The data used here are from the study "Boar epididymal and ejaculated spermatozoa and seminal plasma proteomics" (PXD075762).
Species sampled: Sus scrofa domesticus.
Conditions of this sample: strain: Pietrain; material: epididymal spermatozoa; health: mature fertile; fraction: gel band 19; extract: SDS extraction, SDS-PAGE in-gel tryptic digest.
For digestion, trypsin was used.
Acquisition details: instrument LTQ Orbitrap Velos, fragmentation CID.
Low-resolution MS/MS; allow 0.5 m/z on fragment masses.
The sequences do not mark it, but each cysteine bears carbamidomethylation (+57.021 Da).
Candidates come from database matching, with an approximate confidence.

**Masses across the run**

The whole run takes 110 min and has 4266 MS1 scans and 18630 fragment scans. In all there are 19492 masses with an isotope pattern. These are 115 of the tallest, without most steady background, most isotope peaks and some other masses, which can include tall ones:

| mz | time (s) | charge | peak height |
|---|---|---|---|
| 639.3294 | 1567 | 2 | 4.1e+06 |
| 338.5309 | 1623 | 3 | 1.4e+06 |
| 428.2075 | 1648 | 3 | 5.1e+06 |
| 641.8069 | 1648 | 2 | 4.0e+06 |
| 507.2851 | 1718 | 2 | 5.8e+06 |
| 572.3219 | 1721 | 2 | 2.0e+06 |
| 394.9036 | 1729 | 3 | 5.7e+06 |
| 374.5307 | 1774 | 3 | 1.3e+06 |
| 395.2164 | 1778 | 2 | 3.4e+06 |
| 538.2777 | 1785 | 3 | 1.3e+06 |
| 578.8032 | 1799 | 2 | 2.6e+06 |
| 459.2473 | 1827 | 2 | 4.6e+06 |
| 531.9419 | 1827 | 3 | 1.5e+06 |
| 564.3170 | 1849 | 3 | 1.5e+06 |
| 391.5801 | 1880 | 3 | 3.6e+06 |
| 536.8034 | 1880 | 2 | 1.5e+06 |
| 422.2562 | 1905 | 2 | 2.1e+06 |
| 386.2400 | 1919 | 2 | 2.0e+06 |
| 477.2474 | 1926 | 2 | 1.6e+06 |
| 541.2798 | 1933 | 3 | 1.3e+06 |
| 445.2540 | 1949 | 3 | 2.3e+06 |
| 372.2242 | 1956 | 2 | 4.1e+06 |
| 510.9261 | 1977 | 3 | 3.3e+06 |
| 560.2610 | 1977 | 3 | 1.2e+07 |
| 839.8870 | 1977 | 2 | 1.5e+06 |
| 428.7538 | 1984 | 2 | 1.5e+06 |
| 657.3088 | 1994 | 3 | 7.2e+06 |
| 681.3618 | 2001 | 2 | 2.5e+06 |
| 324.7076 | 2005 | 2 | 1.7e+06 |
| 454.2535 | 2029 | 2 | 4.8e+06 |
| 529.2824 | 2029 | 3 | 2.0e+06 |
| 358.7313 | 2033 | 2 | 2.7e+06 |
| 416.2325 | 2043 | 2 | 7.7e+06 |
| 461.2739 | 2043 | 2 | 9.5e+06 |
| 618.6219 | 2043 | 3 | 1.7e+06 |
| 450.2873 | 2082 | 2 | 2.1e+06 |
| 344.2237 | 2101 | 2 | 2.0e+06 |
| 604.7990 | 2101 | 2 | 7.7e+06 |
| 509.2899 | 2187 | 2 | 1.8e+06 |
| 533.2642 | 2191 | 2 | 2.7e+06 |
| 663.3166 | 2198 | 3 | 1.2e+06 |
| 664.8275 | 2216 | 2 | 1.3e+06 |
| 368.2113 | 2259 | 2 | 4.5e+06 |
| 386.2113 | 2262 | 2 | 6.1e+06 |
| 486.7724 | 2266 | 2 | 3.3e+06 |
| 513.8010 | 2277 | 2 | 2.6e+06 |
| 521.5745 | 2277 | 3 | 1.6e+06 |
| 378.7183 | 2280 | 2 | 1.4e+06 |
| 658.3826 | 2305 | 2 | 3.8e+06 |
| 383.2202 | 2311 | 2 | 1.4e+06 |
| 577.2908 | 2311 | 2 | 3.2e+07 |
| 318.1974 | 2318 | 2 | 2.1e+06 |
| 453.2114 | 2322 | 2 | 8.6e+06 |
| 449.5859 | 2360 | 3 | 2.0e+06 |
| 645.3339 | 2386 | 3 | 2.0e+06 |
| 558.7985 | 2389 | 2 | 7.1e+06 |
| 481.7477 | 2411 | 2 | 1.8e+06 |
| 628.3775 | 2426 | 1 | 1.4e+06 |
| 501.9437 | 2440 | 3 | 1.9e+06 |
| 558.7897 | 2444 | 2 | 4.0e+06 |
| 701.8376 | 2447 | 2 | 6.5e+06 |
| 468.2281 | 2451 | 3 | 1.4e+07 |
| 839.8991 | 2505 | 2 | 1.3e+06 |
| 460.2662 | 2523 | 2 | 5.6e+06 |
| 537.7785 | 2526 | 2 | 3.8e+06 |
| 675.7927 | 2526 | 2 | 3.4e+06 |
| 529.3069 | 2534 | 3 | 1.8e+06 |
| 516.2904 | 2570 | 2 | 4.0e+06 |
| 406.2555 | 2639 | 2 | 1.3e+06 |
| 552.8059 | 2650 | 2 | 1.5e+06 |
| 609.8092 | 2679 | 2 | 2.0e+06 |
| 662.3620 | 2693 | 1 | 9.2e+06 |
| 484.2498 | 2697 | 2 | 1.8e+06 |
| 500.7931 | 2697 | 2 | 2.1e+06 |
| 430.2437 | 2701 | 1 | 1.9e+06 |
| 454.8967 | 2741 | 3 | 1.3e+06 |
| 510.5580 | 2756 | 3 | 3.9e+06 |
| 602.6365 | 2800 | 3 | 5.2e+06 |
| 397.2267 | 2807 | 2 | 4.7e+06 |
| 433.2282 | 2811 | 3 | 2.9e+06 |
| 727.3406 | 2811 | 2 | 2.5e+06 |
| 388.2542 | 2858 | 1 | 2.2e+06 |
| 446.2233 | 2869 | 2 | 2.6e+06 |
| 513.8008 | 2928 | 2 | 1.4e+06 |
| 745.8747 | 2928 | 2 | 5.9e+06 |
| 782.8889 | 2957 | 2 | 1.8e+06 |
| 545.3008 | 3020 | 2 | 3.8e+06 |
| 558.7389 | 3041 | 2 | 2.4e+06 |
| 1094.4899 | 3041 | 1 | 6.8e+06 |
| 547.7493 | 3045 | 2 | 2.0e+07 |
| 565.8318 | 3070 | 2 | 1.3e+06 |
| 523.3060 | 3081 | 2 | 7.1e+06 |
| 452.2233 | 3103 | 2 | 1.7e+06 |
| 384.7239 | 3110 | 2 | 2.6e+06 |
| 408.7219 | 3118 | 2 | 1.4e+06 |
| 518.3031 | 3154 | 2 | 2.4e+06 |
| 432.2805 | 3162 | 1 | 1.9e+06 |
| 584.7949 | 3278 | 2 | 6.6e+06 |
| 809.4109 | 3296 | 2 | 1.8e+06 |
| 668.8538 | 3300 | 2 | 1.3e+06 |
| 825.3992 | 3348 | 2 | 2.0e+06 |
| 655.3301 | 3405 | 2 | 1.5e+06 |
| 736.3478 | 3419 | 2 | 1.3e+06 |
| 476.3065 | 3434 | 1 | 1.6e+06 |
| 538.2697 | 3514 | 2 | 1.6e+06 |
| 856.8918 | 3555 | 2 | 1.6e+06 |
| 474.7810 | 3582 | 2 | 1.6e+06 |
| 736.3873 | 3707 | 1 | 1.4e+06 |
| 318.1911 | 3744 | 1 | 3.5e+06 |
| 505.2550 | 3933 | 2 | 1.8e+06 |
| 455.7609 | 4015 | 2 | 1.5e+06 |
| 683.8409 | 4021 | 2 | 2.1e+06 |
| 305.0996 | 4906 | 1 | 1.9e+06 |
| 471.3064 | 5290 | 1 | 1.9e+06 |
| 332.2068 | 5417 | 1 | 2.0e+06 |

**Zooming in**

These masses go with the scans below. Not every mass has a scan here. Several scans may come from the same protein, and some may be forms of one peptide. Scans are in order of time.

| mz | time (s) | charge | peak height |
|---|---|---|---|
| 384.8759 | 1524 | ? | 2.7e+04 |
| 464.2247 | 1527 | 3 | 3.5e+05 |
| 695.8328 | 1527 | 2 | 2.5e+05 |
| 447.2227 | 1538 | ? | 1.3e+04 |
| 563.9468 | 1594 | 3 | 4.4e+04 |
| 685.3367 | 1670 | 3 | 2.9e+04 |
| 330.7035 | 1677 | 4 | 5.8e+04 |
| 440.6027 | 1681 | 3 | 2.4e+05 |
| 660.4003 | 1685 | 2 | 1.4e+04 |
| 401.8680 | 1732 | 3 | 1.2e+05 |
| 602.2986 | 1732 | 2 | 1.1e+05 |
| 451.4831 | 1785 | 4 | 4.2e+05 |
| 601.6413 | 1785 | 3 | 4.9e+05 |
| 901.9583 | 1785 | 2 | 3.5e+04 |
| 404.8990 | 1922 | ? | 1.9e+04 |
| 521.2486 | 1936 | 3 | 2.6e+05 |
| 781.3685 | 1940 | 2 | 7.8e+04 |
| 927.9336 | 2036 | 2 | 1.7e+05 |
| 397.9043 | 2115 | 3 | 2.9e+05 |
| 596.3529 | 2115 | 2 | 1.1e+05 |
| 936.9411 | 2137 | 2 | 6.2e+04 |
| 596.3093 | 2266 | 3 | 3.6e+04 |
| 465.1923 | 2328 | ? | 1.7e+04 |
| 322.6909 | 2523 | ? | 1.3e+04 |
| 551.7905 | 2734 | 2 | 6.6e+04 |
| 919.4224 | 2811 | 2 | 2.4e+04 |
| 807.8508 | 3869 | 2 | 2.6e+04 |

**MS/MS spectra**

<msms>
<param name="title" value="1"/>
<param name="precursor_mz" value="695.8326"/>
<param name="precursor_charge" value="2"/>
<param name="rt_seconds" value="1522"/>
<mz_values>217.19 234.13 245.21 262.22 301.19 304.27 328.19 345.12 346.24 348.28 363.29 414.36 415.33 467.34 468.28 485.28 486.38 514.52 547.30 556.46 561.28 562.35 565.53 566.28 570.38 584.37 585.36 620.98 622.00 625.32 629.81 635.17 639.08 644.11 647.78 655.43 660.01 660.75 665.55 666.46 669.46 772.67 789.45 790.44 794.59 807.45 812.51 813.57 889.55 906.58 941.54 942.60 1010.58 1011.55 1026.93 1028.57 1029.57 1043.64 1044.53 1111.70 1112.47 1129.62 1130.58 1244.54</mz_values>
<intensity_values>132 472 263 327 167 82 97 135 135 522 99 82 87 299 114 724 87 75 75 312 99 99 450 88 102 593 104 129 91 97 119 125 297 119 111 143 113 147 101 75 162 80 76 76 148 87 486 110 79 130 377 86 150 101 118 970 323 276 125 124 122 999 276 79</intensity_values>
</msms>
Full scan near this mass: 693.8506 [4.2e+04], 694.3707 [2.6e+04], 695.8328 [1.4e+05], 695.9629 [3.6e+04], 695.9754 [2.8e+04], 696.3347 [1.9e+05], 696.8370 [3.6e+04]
Labelled peaks:
348.28	y3
485.28	y4
584.37	y5
812.51	y7
941.54	y8
1028.57	y9
1129.62	y10
565.53	y10²⁺
639.08	y11²⁺
262.22	b2
363.29	b3
807.45	b7
906.58	b8
1043.64	b9
1244.54	b11
467.34	y4-H2O
1010.58	y9-H2O
556.46	y10-H2O²⁺
245.21	b2-NH3
345.12	b3-H2O
561.28	b5-H2O
789.45	b7-H2O
889.55	b8-NH3
234.13	a2
486.38	y4 iso1
585.36	y5 iso1
813.57	y7 iso1
942.60	y8 iso1
1029.57	y9 iso1
1044.53	b9 iso1
First choice: NFTSEEVVHSNK (confidence 0.99)
Protein: L-lactate dehydrogenase (LDHAL6B, A0A0K0KW08)

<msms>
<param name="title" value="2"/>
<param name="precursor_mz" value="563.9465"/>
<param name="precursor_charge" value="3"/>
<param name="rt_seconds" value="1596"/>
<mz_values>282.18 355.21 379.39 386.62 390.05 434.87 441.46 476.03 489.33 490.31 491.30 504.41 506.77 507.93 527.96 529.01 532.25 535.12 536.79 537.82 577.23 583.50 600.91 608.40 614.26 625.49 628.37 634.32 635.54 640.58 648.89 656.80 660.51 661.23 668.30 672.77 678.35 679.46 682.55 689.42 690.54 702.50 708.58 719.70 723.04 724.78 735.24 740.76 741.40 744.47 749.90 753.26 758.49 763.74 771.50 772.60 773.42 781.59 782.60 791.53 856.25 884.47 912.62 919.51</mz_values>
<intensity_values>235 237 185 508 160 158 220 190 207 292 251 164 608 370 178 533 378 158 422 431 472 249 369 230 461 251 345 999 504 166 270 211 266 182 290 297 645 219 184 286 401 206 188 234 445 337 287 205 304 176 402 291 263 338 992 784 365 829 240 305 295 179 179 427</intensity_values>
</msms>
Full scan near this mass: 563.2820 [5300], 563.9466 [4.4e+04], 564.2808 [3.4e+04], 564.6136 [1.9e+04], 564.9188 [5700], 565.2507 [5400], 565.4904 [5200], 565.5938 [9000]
Labelled peaks:
490.31	y4
577.23	y5
634.32	y6
771.50	y7
386.62	y7²⁺
506.77	y9²⁺
753.26	y13²⁺
781.59	y14²⁺
282.18	b5²⁺
678.35	b6
791.53	b7
919.51	b8
529.01	b9²⁺
600.91	b11²⁺
723.04	b13²⁺
661.23	b6-NH3
679.46	b6 iso1
First choice: KGETM[+15.9949]DLQHGSPFVK (confidence 0.99)
Protein: L-lactate dehydrogenase (LDHAL6B, A0A0K0KW08)

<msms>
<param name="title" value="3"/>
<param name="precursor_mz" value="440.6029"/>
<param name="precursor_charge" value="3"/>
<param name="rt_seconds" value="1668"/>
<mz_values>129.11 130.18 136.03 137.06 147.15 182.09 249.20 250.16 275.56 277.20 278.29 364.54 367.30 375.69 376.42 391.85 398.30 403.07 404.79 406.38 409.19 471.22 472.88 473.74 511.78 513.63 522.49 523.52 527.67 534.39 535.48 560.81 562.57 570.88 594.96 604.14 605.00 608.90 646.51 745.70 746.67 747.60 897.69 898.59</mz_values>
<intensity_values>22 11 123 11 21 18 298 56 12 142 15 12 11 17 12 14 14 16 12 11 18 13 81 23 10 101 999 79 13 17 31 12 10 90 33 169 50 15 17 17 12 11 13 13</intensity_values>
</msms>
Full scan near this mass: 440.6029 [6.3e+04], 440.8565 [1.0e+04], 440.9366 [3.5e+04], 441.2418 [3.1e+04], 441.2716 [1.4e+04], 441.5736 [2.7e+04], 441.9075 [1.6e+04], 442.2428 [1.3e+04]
Labelled peaks:
147.15	y1
472.88	y8²⁺
522.49	y9²⁺
604.14	y10²⁺
277.20	b2
129.11	y1-H2O
513.63	y9-H2O²⁺
594.96	y10-H2O²⁺
249.20	a2
136.03	Y immonium
First choice: LYVAKVEELKK (confidence 0.99)
Protein: Diazepam-binding inhibitor-like 5 (A0A4X1U377)

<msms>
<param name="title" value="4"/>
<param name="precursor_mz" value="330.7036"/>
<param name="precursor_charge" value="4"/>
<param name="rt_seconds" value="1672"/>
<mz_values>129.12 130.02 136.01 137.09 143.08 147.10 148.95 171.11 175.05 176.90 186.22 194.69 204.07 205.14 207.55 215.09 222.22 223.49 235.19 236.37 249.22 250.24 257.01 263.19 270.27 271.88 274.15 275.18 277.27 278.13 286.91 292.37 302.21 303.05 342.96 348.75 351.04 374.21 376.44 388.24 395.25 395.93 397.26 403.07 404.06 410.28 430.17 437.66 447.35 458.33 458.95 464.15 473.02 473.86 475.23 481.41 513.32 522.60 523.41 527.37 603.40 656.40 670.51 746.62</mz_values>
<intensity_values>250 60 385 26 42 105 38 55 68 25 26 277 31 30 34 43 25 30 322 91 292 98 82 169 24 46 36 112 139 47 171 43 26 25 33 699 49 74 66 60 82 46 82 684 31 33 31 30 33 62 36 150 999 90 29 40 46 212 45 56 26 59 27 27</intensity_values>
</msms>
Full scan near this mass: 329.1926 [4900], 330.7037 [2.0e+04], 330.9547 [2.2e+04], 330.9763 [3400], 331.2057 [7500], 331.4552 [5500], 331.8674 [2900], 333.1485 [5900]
Same neutral mass as scan 3, in a different charge state and at about the same time. The peaks in common include scan 3's b2, y1, y8²⁺ and y9²⁺.
Labelled peaks:
147.10	y1
275.18	y2
388.24	y3
194.69	y3²⁺
473.02	y8²⁺
522.60	y9²⁺
348.75	y9³⁺
277.27	b2
447.35	b4
129.12	y1-H2O
249.22	a2 or y6³⁺
136.01	Y immonium
First choice: LYVAKVEELKK (confidence 0.99)
Protein: Diazepam-binding inhibitor-like 5 (A0A4X1U377)

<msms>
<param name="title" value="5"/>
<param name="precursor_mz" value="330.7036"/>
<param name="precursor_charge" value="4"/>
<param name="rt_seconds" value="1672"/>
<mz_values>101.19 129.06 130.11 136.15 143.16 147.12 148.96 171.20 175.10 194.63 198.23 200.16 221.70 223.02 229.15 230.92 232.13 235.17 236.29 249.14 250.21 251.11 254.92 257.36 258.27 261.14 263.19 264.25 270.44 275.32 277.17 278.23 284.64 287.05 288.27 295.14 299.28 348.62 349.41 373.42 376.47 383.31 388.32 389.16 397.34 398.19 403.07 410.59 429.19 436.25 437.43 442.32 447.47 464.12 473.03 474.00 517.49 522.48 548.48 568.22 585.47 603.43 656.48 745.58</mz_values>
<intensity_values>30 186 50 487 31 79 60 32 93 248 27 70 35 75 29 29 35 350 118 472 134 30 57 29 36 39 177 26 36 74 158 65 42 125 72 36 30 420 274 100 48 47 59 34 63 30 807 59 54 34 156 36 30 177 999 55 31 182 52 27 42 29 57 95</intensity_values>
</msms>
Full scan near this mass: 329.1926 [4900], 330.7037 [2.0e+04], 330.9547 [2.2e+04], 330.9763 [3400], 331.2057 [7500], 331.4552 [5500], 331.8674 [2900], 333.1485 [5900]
The same precursor as scan 4 and at about the same time. Recurring here: scan 4's b2, y1, y2, y3, y3²⁺, y8²⁺, y9²⁺ and y9³⁺.
Labelled peaks:
147.12	y1
275.32	y2
388.32	y3
194.63	y3²⁺
517.49	y4
745.58	y6
373.42	y6²⁺
437.43	y7²⁺
473.03	y8²⁺
522.48	y9²⁺
348.62	y9³⁺
277.17	b2
129.06	y1-H2O
464.12	y8-H2O²⁺
249.14	a2
136.15	Y immonium
First choice: LYVAKVEELKK (confidence 0.99)
Protein: Diazepam-binding inhibitor-like 5 (A0A4X1U377)

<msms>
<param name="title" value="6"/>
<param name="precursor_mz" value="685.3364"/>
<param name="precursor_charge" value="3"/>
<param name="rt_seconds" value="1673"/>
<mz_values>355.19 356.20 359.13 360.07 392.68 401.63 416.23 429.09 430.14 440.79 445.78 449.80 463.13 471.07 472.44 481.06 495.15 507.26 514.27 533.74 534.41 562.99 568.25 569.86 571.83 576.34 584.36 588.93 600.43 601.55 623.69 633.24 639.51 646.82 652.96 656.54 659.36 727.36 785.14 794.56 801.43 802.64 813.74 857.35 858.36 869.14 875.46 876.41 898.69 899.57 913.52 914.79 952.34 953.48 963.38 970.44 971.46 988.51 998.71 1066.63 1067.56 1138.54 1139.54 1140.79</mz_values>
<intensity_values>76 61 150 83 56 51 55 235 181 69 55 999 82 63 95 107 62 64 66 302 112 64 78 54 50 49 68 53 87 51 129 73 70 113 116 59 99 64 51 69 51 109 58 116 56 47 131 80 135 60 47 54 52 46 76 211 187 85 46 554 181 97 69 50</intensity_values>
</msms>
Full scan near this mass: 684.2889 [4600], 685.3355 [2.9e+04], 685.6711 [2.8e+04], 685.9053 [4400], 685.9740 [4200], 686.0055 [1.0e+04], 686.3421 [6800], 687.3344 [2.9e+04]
Labelled peaks:
801.43	y8
898.69	y9
449.80	y9²⁺
1066.63	y11
533.74	y11²⁺
727.36	y14²⁺
785.14	y15²⁺
875.46	b8
988.51	b9
584.36	b6-NH3
857.35	b8-H2O
970.44	b9-H2O
1138.54	b11-H2O
569.86	b11-H2O²⁺
876.41	b8 iso1
899.57	y9 iso1
First choice: QATQGDCNIPAPPATDAKAK (confidence 0.90)
Protein: Diazepam-binding inhibitor-like 5 (A0A4X1U377)

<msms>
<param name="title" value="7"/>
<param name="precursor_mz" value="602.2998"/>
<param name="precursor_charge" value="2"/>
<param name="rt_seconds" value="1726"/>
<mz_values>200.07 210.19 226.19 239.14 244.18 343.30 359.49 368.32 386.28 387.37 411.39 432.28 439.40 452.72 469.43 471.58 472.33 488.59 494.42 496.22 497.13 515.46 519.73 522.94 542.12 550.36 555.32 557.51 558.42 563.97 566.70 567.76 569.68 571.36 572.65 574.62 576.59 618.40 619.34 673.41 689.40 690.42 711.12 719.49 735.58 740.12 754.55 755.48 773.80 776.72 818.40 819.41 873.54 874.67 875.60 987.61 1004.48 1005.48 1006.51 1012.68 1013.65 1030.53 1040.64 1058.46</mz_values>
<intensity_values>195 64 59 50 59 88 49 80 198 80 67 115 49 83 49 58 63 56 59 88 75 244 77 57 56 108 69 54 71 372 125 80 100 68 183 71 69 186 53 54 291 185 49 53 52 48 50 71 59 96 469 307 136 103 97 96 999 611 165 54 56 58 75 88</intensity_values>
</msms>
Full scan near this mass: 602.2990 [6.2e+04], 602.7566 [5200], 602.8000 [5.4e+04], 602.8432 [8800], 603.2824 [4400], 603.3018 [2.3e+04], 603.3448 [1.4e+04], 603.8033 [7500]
Labelled peaks:
432.28	y4
618.40	y5
689.40	y6
818.40	y7
1004.48	y8
200.07	b2
386.28	b3
515.46	b4
244.18	y2-NH3
368.32	b3-H2O
754.55	b6-H2O
755.48	b6-NH3
619.34	y5 iso1
819.41	y7 iso1
1005.48	y8 iso1
First choice: AKWEAWNGNK (confidence 0.99)
Protein: Diazepam-binding inhibitor-like 5 (A0A4X1U377)

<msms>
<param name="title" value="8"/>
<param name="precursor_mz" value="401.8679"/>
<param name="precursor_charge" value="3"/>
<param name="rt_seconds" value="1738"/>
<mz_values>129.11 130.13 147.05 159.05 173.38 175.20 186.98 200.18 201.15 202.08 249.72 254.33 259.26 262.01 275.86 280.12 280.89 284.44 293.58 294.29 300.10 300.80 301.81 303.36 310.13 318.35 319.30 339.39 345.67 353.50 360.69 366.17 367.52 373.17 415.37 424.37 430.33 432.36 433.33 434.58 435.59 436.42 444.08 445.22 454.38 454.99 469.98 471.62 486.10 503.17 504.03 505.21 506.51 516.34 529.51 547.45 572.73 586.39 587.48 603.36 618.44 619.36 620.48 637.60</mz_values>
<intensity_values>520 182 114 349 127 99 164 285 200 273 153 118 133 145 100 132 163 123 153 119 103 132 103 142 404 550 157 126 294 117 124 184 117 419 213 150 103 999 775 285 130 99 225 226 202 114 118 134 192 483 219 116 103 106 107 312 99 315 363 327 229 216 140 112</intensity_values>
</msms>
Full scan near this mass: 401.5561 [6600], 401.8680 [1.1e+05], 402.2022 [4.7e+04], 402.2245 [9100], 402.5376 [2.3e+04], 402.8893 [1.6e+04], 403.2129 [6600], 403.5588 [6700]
The same neutral mass as scan 7, in a different charge state and at about the same time. Shared peaks include that scan's b2, y4 and y5.
Labelled peaks:
318.35	y3
432.36	y4
618.44	y5
310.13	y5²⁺
503.17	y8²⁺
200.18	b2
586.39	b5
444.08	b7²⁺
529.51	b9²⁺
159.05	W immonium
First choice: AKWEAWNGNK (confidence 0.98)
Protein: Diazepam-binding inhibitor-like 5 (A0A4X1U377)

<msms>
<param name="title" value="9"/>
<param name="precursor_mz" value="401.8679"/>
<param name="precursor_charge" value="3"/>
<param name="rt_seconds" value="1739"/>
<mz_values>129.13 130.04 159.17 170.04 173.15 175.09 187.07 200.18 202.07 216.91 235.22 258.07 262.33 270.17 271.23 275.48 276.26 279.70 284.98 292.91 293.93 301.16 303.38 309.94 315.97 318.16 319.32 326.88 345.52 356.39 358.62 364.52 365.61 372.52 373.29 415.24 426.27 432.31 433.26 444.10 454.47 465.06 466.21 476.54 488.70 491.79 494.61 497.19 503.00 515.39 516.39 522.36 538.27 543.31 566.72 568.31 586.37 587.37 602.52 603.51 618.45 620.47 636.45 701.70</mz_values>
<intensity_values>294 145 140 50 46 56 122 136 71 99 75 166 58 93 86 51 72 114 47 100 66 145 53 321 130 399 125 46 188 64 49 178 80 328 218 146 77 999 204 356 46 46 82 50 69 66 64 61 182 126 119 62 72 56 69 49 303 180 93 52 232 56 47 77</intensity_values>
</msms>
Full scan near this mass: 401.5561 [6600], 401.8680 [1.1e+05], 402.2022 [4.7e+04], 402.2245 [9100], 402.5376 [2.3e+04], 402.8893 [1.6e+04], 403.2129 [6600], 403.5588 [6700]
Same precursor as scan 8 and at about the same time. The peaks in common include scan 8's b2, b5, b7²⁺, y3, y4, y5, y5²⁺ and y8²⁺.
Labelled peaks:
318.16	y3
432.31	y4
216.91	y4²⁺
618.45	y5
309.94	y5²⁺
345.52	y6²⁺
503.00	y8²⁺
200.18	b2
515.39	b4
586.37	b5
444.10	b7²⁺
129.13	y1-H2O
415.24	y4-NH3
568.31	b5-H2O
159.17	W immonium
433.26	y4 iso1
First choice: AKWEAWNGNK (confidence 0.99)
Protein: Diazepam-binding inhibitor-like 5 (A0A4X1U377)

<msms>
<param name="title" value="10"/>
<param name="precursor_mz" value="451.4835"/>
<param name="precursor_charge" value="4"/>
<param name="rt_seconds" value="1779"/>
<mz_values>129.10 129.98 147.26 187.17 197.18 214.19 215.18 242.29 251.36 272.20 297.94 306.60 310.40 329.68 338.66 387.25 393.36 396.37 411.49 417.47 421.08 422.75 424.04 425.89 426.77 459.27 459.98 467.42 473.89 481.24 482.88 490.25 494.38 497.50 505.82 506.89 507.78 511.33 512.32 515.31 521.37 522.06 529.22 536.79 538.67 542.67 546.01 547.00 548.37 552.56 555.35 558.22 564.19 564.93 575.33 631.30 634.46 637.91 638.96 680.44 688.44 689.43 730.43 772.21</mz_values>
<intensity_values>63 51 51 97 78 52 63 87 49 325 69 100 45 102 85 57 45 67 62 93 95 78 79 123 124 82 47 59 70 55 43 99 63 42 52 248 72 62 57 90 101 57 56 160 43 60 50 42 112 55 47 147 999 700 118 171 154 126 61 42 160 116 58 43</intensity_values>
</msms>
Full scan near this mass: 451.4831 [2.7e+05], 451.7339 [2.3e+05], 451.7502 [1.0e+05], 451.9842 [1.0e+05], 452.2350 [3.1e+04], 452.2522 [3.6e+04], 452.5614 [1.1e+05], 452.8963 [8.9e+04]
Compared with scan 2, the neutral mass is about 113.09 Da heavier. Recurring here: that scan's y4, y6 and y9²⁺.
Labelled peaks:
147.26	y1
393.36	y3
490.25	y4
634.46	y6
506.89	y9²⁺
637.91	y11²⁺
425.89	y11³⁺
688.44	y12²⁺
242.29	b2
511.33	b5-H2O
338.66	b6²⁺ or y9³⁺
564.19	y15³⁺ or y10²⁺
First choice: LKGETM[+15.9949]DLQHGSPFVK (confidence 0.99)
Protein: L-lactate dehydrogenase (LDHAL6B, A0A0K0KW08)

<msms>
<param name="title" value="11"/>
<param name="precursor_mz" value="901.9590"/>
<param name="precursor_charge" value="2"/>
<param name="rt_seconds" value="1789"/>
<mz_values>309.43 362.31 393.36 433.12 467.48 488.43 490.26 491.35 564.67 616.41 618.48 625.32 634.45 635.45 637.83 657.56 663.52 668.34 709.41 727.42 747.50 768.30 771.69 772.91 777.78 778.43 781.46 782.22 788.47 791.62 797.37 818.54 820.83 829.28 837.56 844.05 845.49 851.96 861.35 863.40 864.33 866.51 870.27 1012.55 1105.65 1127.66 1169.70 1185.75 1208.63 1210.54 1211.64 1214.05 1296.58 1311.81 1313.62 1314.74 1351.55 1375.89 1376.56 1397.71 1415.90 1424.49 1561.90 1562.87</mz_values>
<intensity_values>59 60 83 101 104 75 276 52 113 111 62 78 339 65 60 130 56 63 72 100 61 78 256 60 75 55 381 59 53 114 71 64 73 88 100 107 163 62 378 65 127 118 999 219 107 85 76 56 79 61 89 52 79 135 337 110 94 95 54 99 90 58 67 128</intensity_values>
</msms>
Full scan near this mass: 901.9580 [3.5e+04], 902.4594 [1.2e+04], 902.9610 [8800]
The same neutral mass as scan 10, in a different charge state and at about the same time. Recurring here: that scan's y3, y4, y6 and y11²⁺.
Labelled peaks:
393.36	y3
490.26	y4
634.45	y6
771.69	y7
1012.55	y9
1127.66	y10
564.67	y10²⁺
637.83	y11²⁺
1375.89	y12
1561.90	y14
781.46	y14²⁺
845.49	y15²⁺
791.62	b7
1169.70	b10
1313.62	b12
657.56	b12²⁺
829.28	b15²⁺
616.41	y6-H2O
1208.63	b11-H2O
1296.58	b12-NH3
491.35	y4 iso1
635.45	y6 iso1
1314.74	b12 iso1
First choice: LKGETM[+15.9949]DLQHGSPFVK (confidence 0.99)
Protein: L-lactate dehydrogenase (LDHAL6B, A0A0K0KW08)

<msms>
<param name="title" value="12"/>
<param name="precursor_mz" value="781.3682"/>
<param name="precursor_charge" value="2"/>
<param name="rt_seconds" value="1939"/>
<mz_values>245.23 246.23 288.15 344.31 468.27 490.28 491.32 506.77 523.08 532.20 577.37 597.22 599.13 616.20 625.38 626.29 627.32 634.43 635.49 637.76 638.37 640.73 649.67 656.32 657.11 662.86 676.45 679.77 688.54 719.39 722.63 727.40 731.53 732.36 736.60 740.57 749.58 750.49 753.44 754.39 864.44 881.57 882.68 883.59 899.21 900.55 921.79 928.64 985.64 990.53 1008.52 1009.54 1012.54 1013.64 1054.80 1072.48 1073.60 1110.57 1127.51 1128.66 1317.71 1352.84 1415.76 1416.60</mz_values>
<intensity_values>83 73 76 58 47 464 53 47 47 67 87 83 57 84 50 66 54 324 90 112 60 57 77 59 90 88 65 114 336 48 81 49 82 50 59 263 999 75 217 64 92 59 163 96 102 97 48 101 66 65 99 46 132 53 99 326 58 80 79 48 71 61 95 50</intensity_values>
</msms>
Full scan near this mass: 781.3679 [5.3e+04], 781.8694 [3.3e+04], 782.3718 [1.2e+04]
Against scan 2, this peptide measures about 128.10 Da lighter. Recurring here: scan 2's y4, y5, y6 and y9²⁺.
Labelled peaks:
490.28	y4
577.37	y5
634.43	y6
899.21	y8
1012.54	y9
506.77	y9²⁺
1127.51	y10
637.76	y11²⁺
688.54	y12²⁺
288.15	b3
928.64	b8
1072.48	b10
1415.76	b13
881.57	y8-H2O
1110.57	y10-NH3
532.20	b5-H2O
491.32	y4 iso1
635.49	y6 iso1
1013.64	y9 iso1
1073.60	b10 iso1
1128.66	y10 iso1
1416.60	b13 iso1
First choice: GETM[+15.9949]DLQHGSPFVK (confidence 0.99)
Protein: L-lactate dehydrogenase (LDHAL6B, A0A0K0KW08)

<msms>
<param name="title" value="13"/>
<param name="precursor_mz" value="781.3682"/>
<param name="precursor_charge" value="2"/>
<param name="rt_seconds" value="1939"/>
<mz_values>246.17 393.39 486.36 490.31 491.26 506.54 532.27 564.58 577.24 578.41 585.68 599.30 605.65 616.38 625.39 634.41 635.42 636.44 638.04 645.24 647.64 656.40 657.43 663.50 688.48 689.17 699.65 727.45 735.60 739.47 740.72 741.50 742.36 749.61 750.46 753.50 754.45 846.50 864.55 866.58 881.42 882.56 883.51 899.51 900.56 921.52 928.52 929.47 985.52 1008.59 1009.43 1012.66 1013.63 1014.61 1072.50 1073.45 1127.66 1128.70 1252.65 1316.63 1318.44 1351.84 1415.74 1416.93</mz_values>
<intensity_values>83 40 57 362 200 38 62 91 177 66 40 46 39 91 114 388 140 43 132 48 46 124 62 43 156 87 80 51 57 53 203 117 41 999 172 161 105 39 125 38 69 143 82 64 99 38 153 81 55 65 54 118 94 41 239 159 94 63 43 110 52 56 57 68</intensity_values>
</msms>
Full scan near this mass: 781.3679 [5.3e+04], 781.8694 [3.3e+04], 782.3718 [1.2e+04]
Same precursor as scan 12 and at about the same time. Shared peaks include that scan's b13, y4, y6, y8, y9, y10, y11²⁺ and y12²⁺.
Labelled peaks:
246.17	y2
393.39	y3
490.31	y4
634.41	y6
899.51	y8
1012.66	y9
1127.66	y10
564.58	y10²⁺
638.04	y11²⁺
688.48	y12²⁺
928.52	b8
985.52	b9
1072.50	b10
1316.63	b12
1415.74	b13
616.38	y6-H2O
753.50	y7-H2O
882.56	y8-NH3
532.27	b5-H2O
645.24	b6-H2O
635.42	y6 iso1
883.51	y8-NH3 iso1
929.47	b8 iso1
1013.63	y9 iso1
1073.45	b10 iso1
1128.70	y10 iso1
First choice: GETM[+15.9949]DLQHGSPFVK (confidence 0.99)
Protein: L-lactate dehydrogenase (LDHAL6B, A0A0K0KW08)

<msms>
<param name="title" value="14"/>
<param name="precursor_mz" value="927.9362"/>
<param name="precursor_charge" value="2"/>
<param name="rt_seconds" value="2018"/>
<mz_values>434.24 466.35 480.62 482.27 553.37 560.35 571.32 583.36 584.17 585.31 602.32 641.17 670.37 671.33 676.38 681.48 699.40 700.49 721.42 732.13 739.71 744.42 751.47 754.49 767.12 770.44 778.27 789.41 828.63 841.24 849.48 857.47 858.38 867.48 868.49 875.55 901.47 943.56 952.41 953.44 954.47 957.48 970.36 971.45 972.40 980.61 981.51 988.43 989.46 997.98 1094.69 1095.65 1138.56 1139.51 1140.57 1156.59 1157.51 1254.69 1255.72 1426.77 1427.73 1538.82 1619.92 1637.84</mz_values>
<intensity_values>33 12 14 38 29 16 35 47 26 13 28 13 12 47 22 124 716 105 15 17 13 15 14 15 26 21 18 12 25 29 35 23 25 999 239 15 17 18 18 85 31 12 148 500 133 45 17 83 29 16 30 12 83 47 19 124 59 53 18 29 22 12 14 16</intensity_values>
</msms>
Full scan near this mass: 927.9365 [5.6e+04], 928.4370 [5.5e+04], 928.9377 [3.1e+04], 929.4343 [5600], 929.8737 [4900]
Relative to scan 6, this peptide measures about 199.13 Da lighter. Recurring here: scan 6's b9. Moved by the same mass: that scan's y8 to 602.32 (y6 here), y9 to 699.40 (y7 here), y11 to 867.48 (y9 here).
Labelled peaks:
434.24	y4
602.32	y6
699.40	y7
770.44	y8
867.48	y9
980.61	y10
1094.69	y11
1254.69	y12
1426.77	y14
828.63	y16²⁺
988.43	b9
1156.59	b11
681.48	y7-H2O
849.48	y9-H2O
676.38	y13-H2O²⁺
583.36	b6-H2O
857.47	b8-H2O
858.38	b8-NH3
970.36	b9-H2O
971.45	b9-NH3
1138.56	b11-H2O
700.49	y7 iso1
868.49	y9 iso1
972.40	b9-NH3 iso1
981.51	y10 iso1
989.46	b9 iso1
1095.65	y11 iso1
1157.51	b11 iso1
1255.72	y12 iso1
1427.73	y14 iso1
First choice: QATQGDCNIPAPPATDAK (confidence 0.99)
Protein: Diazepam-binding inhibitor-like 5 (A0A4X1U377)

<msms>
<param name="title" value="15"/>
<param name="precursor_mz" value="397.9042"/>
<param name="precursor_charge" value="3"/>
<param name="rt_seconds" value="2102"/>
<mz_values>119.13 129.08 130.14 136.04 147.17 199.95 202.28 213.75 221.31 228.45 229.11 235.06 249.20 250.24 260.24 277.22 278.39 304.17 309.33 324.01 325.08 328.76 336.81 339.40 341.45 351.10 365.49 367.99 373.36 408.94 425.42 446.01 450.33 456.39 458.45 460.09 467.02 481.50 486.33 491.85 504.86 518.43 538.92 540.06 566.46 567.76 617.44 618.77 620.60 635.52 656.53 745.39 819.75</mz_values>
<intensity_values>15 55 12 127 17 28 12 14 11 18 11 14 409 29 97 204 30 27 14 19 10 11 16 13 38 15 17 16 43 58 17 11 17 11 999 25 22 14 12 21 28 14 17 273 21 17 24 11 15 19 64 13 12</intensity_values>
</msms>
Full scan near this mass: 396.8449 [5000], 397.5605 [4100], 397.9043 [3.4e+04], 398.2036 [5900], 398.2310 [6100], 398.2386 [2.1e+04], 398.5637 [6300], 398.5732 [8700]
Compared with scan 4, the neutral mass is about 128.09 Da lighter. Recurring here: that scan's b2. Shifted by that mass, divided by the ion's charge: scan 4's y3 to 260.24 (y2 here), y8²⁺ to 408.94 (y7²⁺ here), y9²⁺ to 458.45 (y8²⁺ here).
Labelled peaks:
260.24	y2
617.44	y5
373.36	y6²⁺
408.94	y7²⁺
458.45	y8²⁺
540.06	y9²⁺
277.22	b2
467.02	b8²⁺
129.08	y1-H2O
656.53	b6-H2O
249.20	a2
136.04	Y immonium
First choice: LYVAKVEELK (confidence 0.99)
Protein: Diazepam-binding inhibitor-like 5 (A0A4X1U377)

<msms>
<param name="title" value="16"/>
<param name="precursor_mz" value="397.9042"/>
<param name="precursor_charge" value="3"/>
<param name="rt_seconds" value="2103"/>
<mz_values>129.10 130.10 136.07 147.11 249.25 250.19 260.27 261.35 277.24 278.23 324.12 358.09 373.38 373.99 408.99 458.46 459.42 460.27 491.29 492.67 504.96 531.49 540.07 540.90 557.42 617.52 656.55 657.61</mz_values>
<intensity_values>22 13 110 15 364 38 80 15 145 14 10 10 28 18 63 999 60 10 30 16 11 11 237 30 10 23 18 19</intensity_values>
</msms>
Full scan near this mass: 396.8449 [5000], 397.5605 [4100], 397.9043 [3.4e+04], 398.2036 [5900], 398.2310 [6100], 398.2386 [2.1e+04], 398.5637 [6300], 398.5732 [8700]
The same precursor as scan 15 and at about the same time. Recurring here: that scan's b2, y2, y5, y6²⁺, y7²⁺, y8²⁺ and y9²⁺.
Labelled peaks:
260.27	y2
617.52	y5
373.38	y6²⁺
408.99	y7²⁺
458.46	y8²⁺
540.07	y9²⁺
277.24	b2
129.10	y1-H2O
249.25	a2
136.07	Y immonium
First choice: LYVAKVEELK (confidence 0.99)
Protein: Diazepam-binding inhibitor-like 5 (A0A4X1U377)

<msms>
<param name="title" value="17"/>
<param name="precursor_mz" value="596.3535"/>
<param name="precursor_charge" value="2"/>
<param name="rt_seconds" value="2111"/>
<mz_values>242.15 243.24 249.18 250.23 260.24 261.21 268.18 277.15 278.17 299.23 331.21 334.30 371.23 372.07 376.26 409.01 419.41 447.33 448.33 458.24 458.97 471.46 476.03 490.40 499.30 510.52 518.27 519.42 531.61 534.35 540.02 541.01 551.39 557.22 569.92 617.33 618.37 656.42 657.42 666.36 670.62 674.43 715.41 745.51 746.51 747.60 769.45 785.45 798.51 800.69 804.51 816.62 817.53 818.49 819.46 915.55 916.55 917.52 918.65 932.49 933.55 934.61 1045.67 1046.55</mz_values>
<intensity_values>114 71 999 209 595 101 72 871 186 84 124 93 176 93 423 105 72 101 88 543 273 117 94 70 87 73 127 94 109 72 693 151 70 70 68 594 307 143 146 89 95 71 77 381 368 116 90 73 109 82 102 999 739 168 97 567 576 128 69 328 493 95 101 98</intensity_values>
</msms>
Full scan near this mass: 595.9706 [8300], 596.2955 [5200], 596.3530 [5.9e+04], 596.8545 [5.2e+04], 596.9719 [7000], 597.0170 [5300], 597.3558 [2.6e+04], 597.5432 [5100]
Same neutral mass as scan 15, in a different charge state and at about the same time. Recurring here: that scan's b2, y2, y5, y7²⁺, y8²⁺ and y9²⁺.
Labelled peaks:
260.24	y2
518.27	y4
617.33	y5
745.51	y6
816.62	y7
409.01	y7²⁺
915.55	y8
458.24	y8²⁺
540.02	y9²⁺
277.15	b2
376.26	b3
447.33	b4
674.43	b6
932.49	b8
1045.67	b9
242.15	y2-H2O
371.23	y3-H2O
798.51	y7-H2O
557.22	b5-H2O
656.42	b6-H2O
657.42	b6-NH3
785.45	b7-H2O
249.18	a2
419.41	a4
618.37	y5 iso1
First choice: LYVAKVEELK (confidence 0.99)
Protein: Diazepam-binding inhibitor-like 5 (A0A4X1U377)

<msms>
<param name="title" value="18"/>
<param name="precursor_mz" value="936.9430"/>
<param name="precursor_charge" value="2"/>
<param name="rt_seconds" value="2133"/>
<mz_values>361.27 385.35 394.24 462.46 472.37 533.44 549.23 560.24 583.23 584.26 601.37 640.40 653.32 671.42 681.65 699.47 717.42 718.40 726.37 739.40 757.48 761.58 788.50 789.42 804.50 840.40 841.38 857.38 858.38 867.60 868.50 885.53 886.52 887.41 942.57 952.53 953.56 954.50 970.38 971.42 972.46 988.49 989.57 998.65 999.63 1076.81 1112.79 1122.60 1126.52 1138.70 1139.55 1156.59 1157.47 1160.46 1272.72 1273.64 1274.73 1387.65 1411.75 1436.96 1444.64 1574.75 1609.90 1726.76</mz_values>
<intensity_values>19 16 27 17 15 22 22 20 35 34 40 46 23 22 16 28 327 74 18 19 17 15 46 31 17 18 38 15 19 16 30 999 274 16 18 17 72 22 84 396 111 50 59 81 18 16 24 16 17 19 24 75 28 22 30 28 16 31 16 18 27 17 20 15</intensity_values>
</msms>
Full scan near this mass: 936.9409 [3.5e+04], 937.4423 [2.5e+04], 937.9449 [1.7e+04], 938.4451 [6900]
Labelled peaks:
361.27	y3
533.44	y5
717.42	y7
788.50	y8
885.53	y9
998.65	y10
1112.79	y11
1272.72	y12
1387.65	y13
1444.64	y14
601.37	b6
988.49	b9
1156.59	b11
1411.75	b14
699.47	y7-H2O
868.50	y9-NH3
583.23	b6-H2O
857.38	b8-H2O
858.38	b8-NH3
970.38	b9-H2O
971.42	b9-NH3
1139.55	b11-NH3
1609.90	b16-H2O
718.40	y7 iso1
886.52	y9 iso1
972.46	b9-NH3 iso1
999.63	y10 iso1
1157.47	b11 iso1
1273.64	y12 iso1
First choice: QATQGDCNIPAPSATDVK (confidence 0.99)
Protein: a variant or close relative of Diazepam-binding inhibitor-like 5 (A0A4X1U377)

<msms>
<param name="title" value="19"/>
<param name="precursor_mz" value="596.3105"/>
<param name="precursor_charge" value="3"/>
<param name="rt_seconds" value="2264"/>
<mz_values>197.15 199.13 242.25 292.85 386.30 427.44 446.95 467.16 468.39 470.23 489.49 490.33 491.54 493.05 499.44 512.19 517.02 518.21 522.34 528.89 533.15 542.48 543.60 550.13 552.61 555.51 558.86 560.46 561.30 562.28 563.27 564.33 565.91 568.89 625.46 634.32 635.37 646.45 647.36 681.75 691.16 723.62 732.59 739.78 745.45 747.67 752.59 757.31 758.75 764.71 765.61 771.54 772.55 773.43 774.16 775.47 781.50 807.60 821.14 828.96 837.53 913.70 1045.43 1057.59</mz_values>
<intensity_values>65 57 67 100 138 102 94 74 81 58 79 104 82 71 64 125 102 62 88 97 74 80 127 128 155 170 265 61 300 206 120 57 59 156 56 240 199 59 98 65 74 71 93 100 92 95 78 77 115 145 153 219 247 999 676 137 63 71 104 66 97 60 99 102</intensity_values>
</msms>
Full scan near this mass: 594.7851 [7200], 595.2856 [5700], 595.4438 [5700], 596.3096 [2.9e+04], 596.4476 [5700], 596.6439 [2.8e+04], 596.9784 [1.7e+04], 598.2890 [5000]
Relative to scan 11, the neutral mass is about 15.99 Da lighter. The peaks in common include scan 11's y4 and y6. Moved by the same mass, divided by the ion's charge: that scan's b7 to 775.47, b15²⁺ to 821.14, y14²⁺ to 773.43, y15²⁺ to 837.53.
Labelled peaks:
197.15	y3²⁺
490.33	y4
634.32	y6
386.30	y7²⁺
773.43	y14²⁺
837.53	y15²⁺
558.86	y15³⁺
242.25	b2
775.47	b7
821.14	b15²⁺
560.46	y5-NH3
555.51	y10-H2O²⁺
757.31	b7-H2O
771.54	y7 or b14²⁺
First choice: LKGETMDLQHGSPFVK (confidence 0.99)
Protein: L-lactate dehydrogenase (LDHAL6B, A0A0K0KW08)

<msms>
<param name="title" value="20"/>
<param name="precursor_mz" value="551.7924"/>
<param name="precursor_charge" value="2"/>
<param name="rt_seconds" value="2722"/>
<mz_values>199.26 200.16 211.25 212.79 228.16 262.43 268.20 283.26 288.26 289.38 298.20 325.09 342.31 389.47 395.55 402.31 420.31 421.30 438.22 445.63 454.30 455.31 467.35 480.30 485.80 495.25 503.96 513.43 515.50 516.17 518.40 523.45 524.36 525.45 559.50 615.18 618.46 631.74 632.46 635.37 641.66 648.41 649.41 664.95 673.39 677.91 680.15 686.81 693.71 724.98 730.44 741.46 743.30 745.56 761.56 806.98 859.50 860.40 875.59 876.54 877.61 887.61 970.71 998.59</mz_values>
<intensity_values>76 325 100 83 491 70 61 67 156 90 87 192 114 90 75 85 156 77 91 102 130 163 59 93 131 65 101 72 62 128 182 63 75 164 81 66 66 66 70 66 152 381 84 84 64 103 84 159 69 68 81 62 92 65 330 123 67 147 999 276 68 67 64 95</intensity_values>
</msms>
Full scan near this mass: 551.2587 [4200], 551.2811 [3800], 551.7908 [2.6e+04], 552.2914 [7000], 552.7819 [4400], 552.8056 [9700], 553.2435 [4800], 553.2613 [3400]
Labelled peaks:
262.43	y2
420.31	y4
648.41	y6
761.56	y7
875.59	y8
228.16	b2
342.31	b3
455.31	b4
402.31	y4-H2O
515.50	y5-H2O
970.71	y9-H2O
211.25	b2-NH3
200.16	a2
325.09	b3-NH3 or y6²⁺
438.22	b4-NH3 or y8²⁺
649.41	y6 iso1
876.54	y8 iso1
First choice: NLNLDIGTDK (confidence 0.95)
Protein: L-lactate dehydrogenase (LDHAL6B, A0A0K0KW08)

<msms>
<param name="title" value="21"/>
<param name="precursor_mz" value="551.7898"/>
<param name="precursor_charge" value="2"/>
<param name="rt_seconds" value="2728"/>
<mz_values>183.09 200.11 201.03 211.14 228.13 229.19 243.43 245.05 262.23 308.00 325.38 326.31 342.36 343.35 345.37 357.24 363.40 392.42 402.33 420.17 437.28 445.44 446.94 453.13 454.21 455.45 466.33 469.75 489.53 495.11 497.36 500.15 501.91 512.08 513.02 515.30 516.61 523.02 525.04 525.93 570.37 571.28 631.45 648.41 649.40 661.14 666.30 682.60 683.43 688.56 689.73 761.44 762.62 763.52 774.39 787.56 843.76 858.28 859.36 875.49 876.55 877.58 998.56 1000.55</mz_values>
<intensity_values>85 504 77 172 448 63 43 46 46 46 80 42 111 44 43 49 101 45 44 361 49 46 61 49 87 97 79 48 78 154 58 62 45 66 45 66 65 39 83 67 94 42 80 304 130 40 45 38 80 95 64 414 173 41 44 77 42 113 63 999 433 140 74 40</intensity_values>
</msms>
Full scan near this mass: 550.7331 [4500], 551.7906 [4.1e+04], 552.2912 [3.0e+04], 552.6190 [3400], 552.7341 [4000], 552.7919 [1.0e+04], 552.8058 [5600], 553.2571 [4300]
The same precursor as scan 20 and at about the same time. The peaks in common include scan 20's b2, b3, b4, y2, y4, y6, y7 and y8.
Labelled peaks:
262.23	y2
363.40	y3
420.17	y4
648.41	y6
761.44	y7
875.49	y8
495.11	y9²⁺
228.13	b2
342.36	b3
455.45	b4
570.37	b5
683.43	b6
402.33	y4-H2O
515.30	y5-H2O
631.45	y6-NH3
211.14	b2-NH3
437.28	b4-H2O
200.11	a2
571.28	b5 iso1
649.40	y6 iso1
762.62	y7 iso1
876.55	y8 iso1
First choice: NLNLDIGTDK (confidence 0.99)
Protein: L-lactate dehydrogenase (LDHAL6B, A0A0K0KW08)

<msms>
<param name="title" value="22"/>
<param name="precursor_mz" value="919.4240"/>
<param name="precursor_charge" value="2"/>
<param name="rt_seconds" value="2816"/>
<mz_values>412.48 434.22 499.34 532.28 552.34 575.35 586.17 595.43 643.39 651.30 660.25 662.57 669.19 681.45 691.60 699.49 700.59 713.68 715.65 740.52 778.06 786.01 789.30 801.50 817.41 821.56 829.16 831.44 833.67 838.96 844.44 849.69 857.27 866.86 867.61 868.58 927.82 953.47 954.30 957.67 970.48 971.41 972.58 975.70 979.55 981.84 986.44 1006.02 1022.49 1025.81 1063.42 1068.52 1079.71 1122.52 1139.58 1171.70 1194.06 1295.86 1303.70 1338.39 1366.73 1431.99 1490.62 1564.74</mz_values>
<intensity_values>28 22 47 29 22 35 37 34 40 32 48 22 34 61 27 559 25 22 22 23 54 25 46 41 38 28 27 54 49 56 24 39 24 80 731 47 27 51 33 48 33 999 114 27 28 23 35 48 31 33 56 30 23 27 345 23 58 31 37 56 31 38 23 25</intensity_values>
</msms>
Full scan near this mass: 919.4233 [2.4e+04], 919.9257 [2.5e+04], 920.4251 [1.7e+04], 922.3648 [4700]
Compared with scan 14, this peptide measures about 17.02 Da lighter. Shared peaks include that scan's y4, y7 and y9. Shifted by that mass: that scan's b9 to 971.41, b11 to 1139.58.
Labelled peaks:
434.22	y4
699.49	y7
867.61	y9
971.41	b9
1068.52	b10
1139.58	b11
681.45	y7-H2O
953.47	b9-H2O
1122.52	b11-NH3
700.59	y7 iso1
868.58	y9 iso1
954.30	b9-H2O iso1
972.58	b9 iso1
First choice: [-17.0265]-QATQGDCNIPAPPATDAK (confidence 0.90)
Protein: Diazepam-binding inhibitor-like 5 (A0A4X1U377)

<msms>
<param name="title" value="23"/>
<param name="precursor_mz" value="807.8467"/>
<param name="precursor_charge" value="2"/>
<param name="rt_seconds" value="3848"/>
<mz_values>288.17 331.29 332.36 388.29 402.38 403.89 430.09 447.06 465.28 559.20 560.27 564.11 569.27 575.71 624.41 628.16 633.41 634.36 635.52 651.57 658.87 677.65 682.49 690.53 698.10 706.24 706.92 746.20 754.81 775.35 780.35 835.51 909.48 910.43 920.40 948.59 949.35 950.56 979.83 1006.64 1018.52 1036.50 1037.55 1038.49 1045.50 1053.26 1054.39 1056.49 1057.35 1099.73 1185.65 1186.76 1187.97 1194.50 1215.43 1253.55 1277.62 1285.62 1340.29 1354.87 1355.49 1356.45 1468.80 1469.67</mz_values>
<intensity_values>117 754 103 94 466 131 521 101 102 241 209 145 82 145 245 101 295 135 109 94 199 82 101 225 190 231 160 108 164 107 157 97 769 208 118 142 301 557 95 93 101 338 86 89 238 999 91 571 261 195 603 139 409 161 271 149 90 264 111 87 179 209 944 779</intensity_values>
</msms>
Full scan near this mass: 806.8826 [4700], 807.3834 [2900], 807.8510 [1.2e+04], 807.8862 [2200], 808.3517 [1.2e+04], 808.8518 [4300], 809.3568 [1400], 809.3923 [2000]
Labelled peaks:
402.38	y4
633.41	y6
780.35	y7
909.48	y8
1056.49	y9
1185.65	y10
706.92	y12²⁺
430.09	b3
559.20	b4
706.24	b5
835.51	b6
1053.26	b8
1355.49	b11
1468.80	b12
1038.49	y9-H2O
1036.50	b8-NH3
331.29	y3 or b2
634.36	y6 iso1
910.43	y8 iso1
1037.55	b8-NH3 iso1
1054.39	b8 iso1
1057.35	y9 iso1
1186.76	y10 iso1
1469.67	b12 iso1
First choice: [+42.0106]-CQVEFEM[+15.9949]ACAAIK (confidence 0.90)
Protein: Diazepam-binding inhibitor-like 5 (A0A4X1U377)

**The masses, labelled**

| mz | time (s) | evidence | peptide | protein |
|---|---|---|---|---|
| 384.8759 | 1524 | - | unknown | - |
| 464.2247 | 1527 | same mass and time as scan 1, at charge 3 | NFTSEEVVHSNK | LDHAL6B |
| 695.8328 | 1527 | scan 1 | NFTSEEVVHSNK | LDHAL6B |
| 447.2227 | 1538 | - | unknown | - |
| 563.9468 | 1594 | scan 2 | KGETM[+15.9949]DLQHGSPFVK | LDHAL6B |
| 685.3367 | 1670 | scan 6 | QATQGDCNIPAPPATDAKAK | Diazepam-binding inhibitor-like 5 (A0A4X1U377) |
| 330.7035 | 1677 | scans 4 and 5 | LYVAKVEELKK | Diazepam-binding inhibitor-like 5 (A0A4X1U377) |
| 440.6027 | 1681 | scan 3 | LYVAKVEELKK | Diazepam-binding inhibitor-like 5 (A0A4X1U377) |
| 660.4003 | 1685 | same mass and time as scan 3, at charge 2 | LYVAKVEELKK | Diazepam-binding inhibitor-like 5 (A0A4X1U377) |
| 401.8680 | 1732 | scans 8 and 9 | AKWEAWNGNK | Diazepam-binding inhibitor-like 5 (A0A4X1U377) |
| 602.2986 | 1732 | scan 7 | AKWEAWNGNK | Diazepam-binding inhibitor-like 5 (A0A4X1U377) |
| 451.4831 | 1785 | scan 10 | LKGETM[+15.9949]DLQHGSPFVK | LDHAL6B |
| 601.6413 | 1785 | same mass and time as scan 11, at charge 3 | LKGETM[+15.9949]DLQHGSPFVK | LDHAL6B |
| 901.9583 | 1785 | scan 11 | LKGETM[+15.9949]DLQHGSPFVK | LDHAL6B |
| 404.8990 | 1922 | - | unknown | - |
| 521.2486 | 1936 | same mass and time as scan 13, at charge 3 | GETM[+15.9949]DLQHGSPFVK | LDHAL6B |
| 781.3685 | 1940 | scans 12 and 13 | GETM[+15.9949]DLQHGSPFVK | LDHAL6B |
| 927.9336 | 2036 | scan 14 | QATQGDCNIPAPPATDAK | Diazepam-binding inhibitor-like 5 (A0A4X1U377) |
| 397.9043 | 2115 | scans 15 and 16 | LYVAKVEELK | Diazepam-binding inhibitor-like 5 (A0A4X1U377) |
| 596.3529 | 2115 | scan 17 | LYVAKVEELK | Diazepam-binding inhibitor-like 5 (A0A4X1U377) |
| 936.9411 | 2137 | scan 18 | QATQGDCNIPAPSATDVK | a variant or close relative of Diazepam-binding inhibitor-like 5 (A0A4X1U377) |
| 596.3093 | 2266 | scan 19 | LKGETMDLQHGSPFVK | LDHAL6B |
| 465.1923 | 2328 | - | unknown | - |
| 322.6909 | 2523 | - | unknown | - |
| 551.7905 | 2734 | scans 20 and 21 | NLNLDIGTDK | LDHAL6B |
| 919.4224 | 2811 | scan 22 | [-17.0265]-QATQGDCNIPAPPATDAK | Diazepam-binding inhibitor-like 5 (A0A4X1U377) |
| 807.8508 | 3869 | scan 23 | [+42.0106]-CQVEFEM[+15.9949]ACAAIK | Diazepam-binding inhibitor-like 5 (A0A4X1U377) |

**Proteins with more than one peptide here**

- Scans 1, 2, 10, 11, 12, 13, 19, 20 and 21: 5 peptides of L-lactate dehydrogenase (LDHAL6B, A0A0K0KW08). These scans cover residues 60-71, 107-122 and 262-271 of its 381 residues.
- Scans 3, 4, 5, 6, 7, 8, 9, 14, 15, 16, 17, 18, 22 and 23: 7 peptides of Diazepam-binding inhibitor-like 5 (A0A4X1U377) or of its close relatives.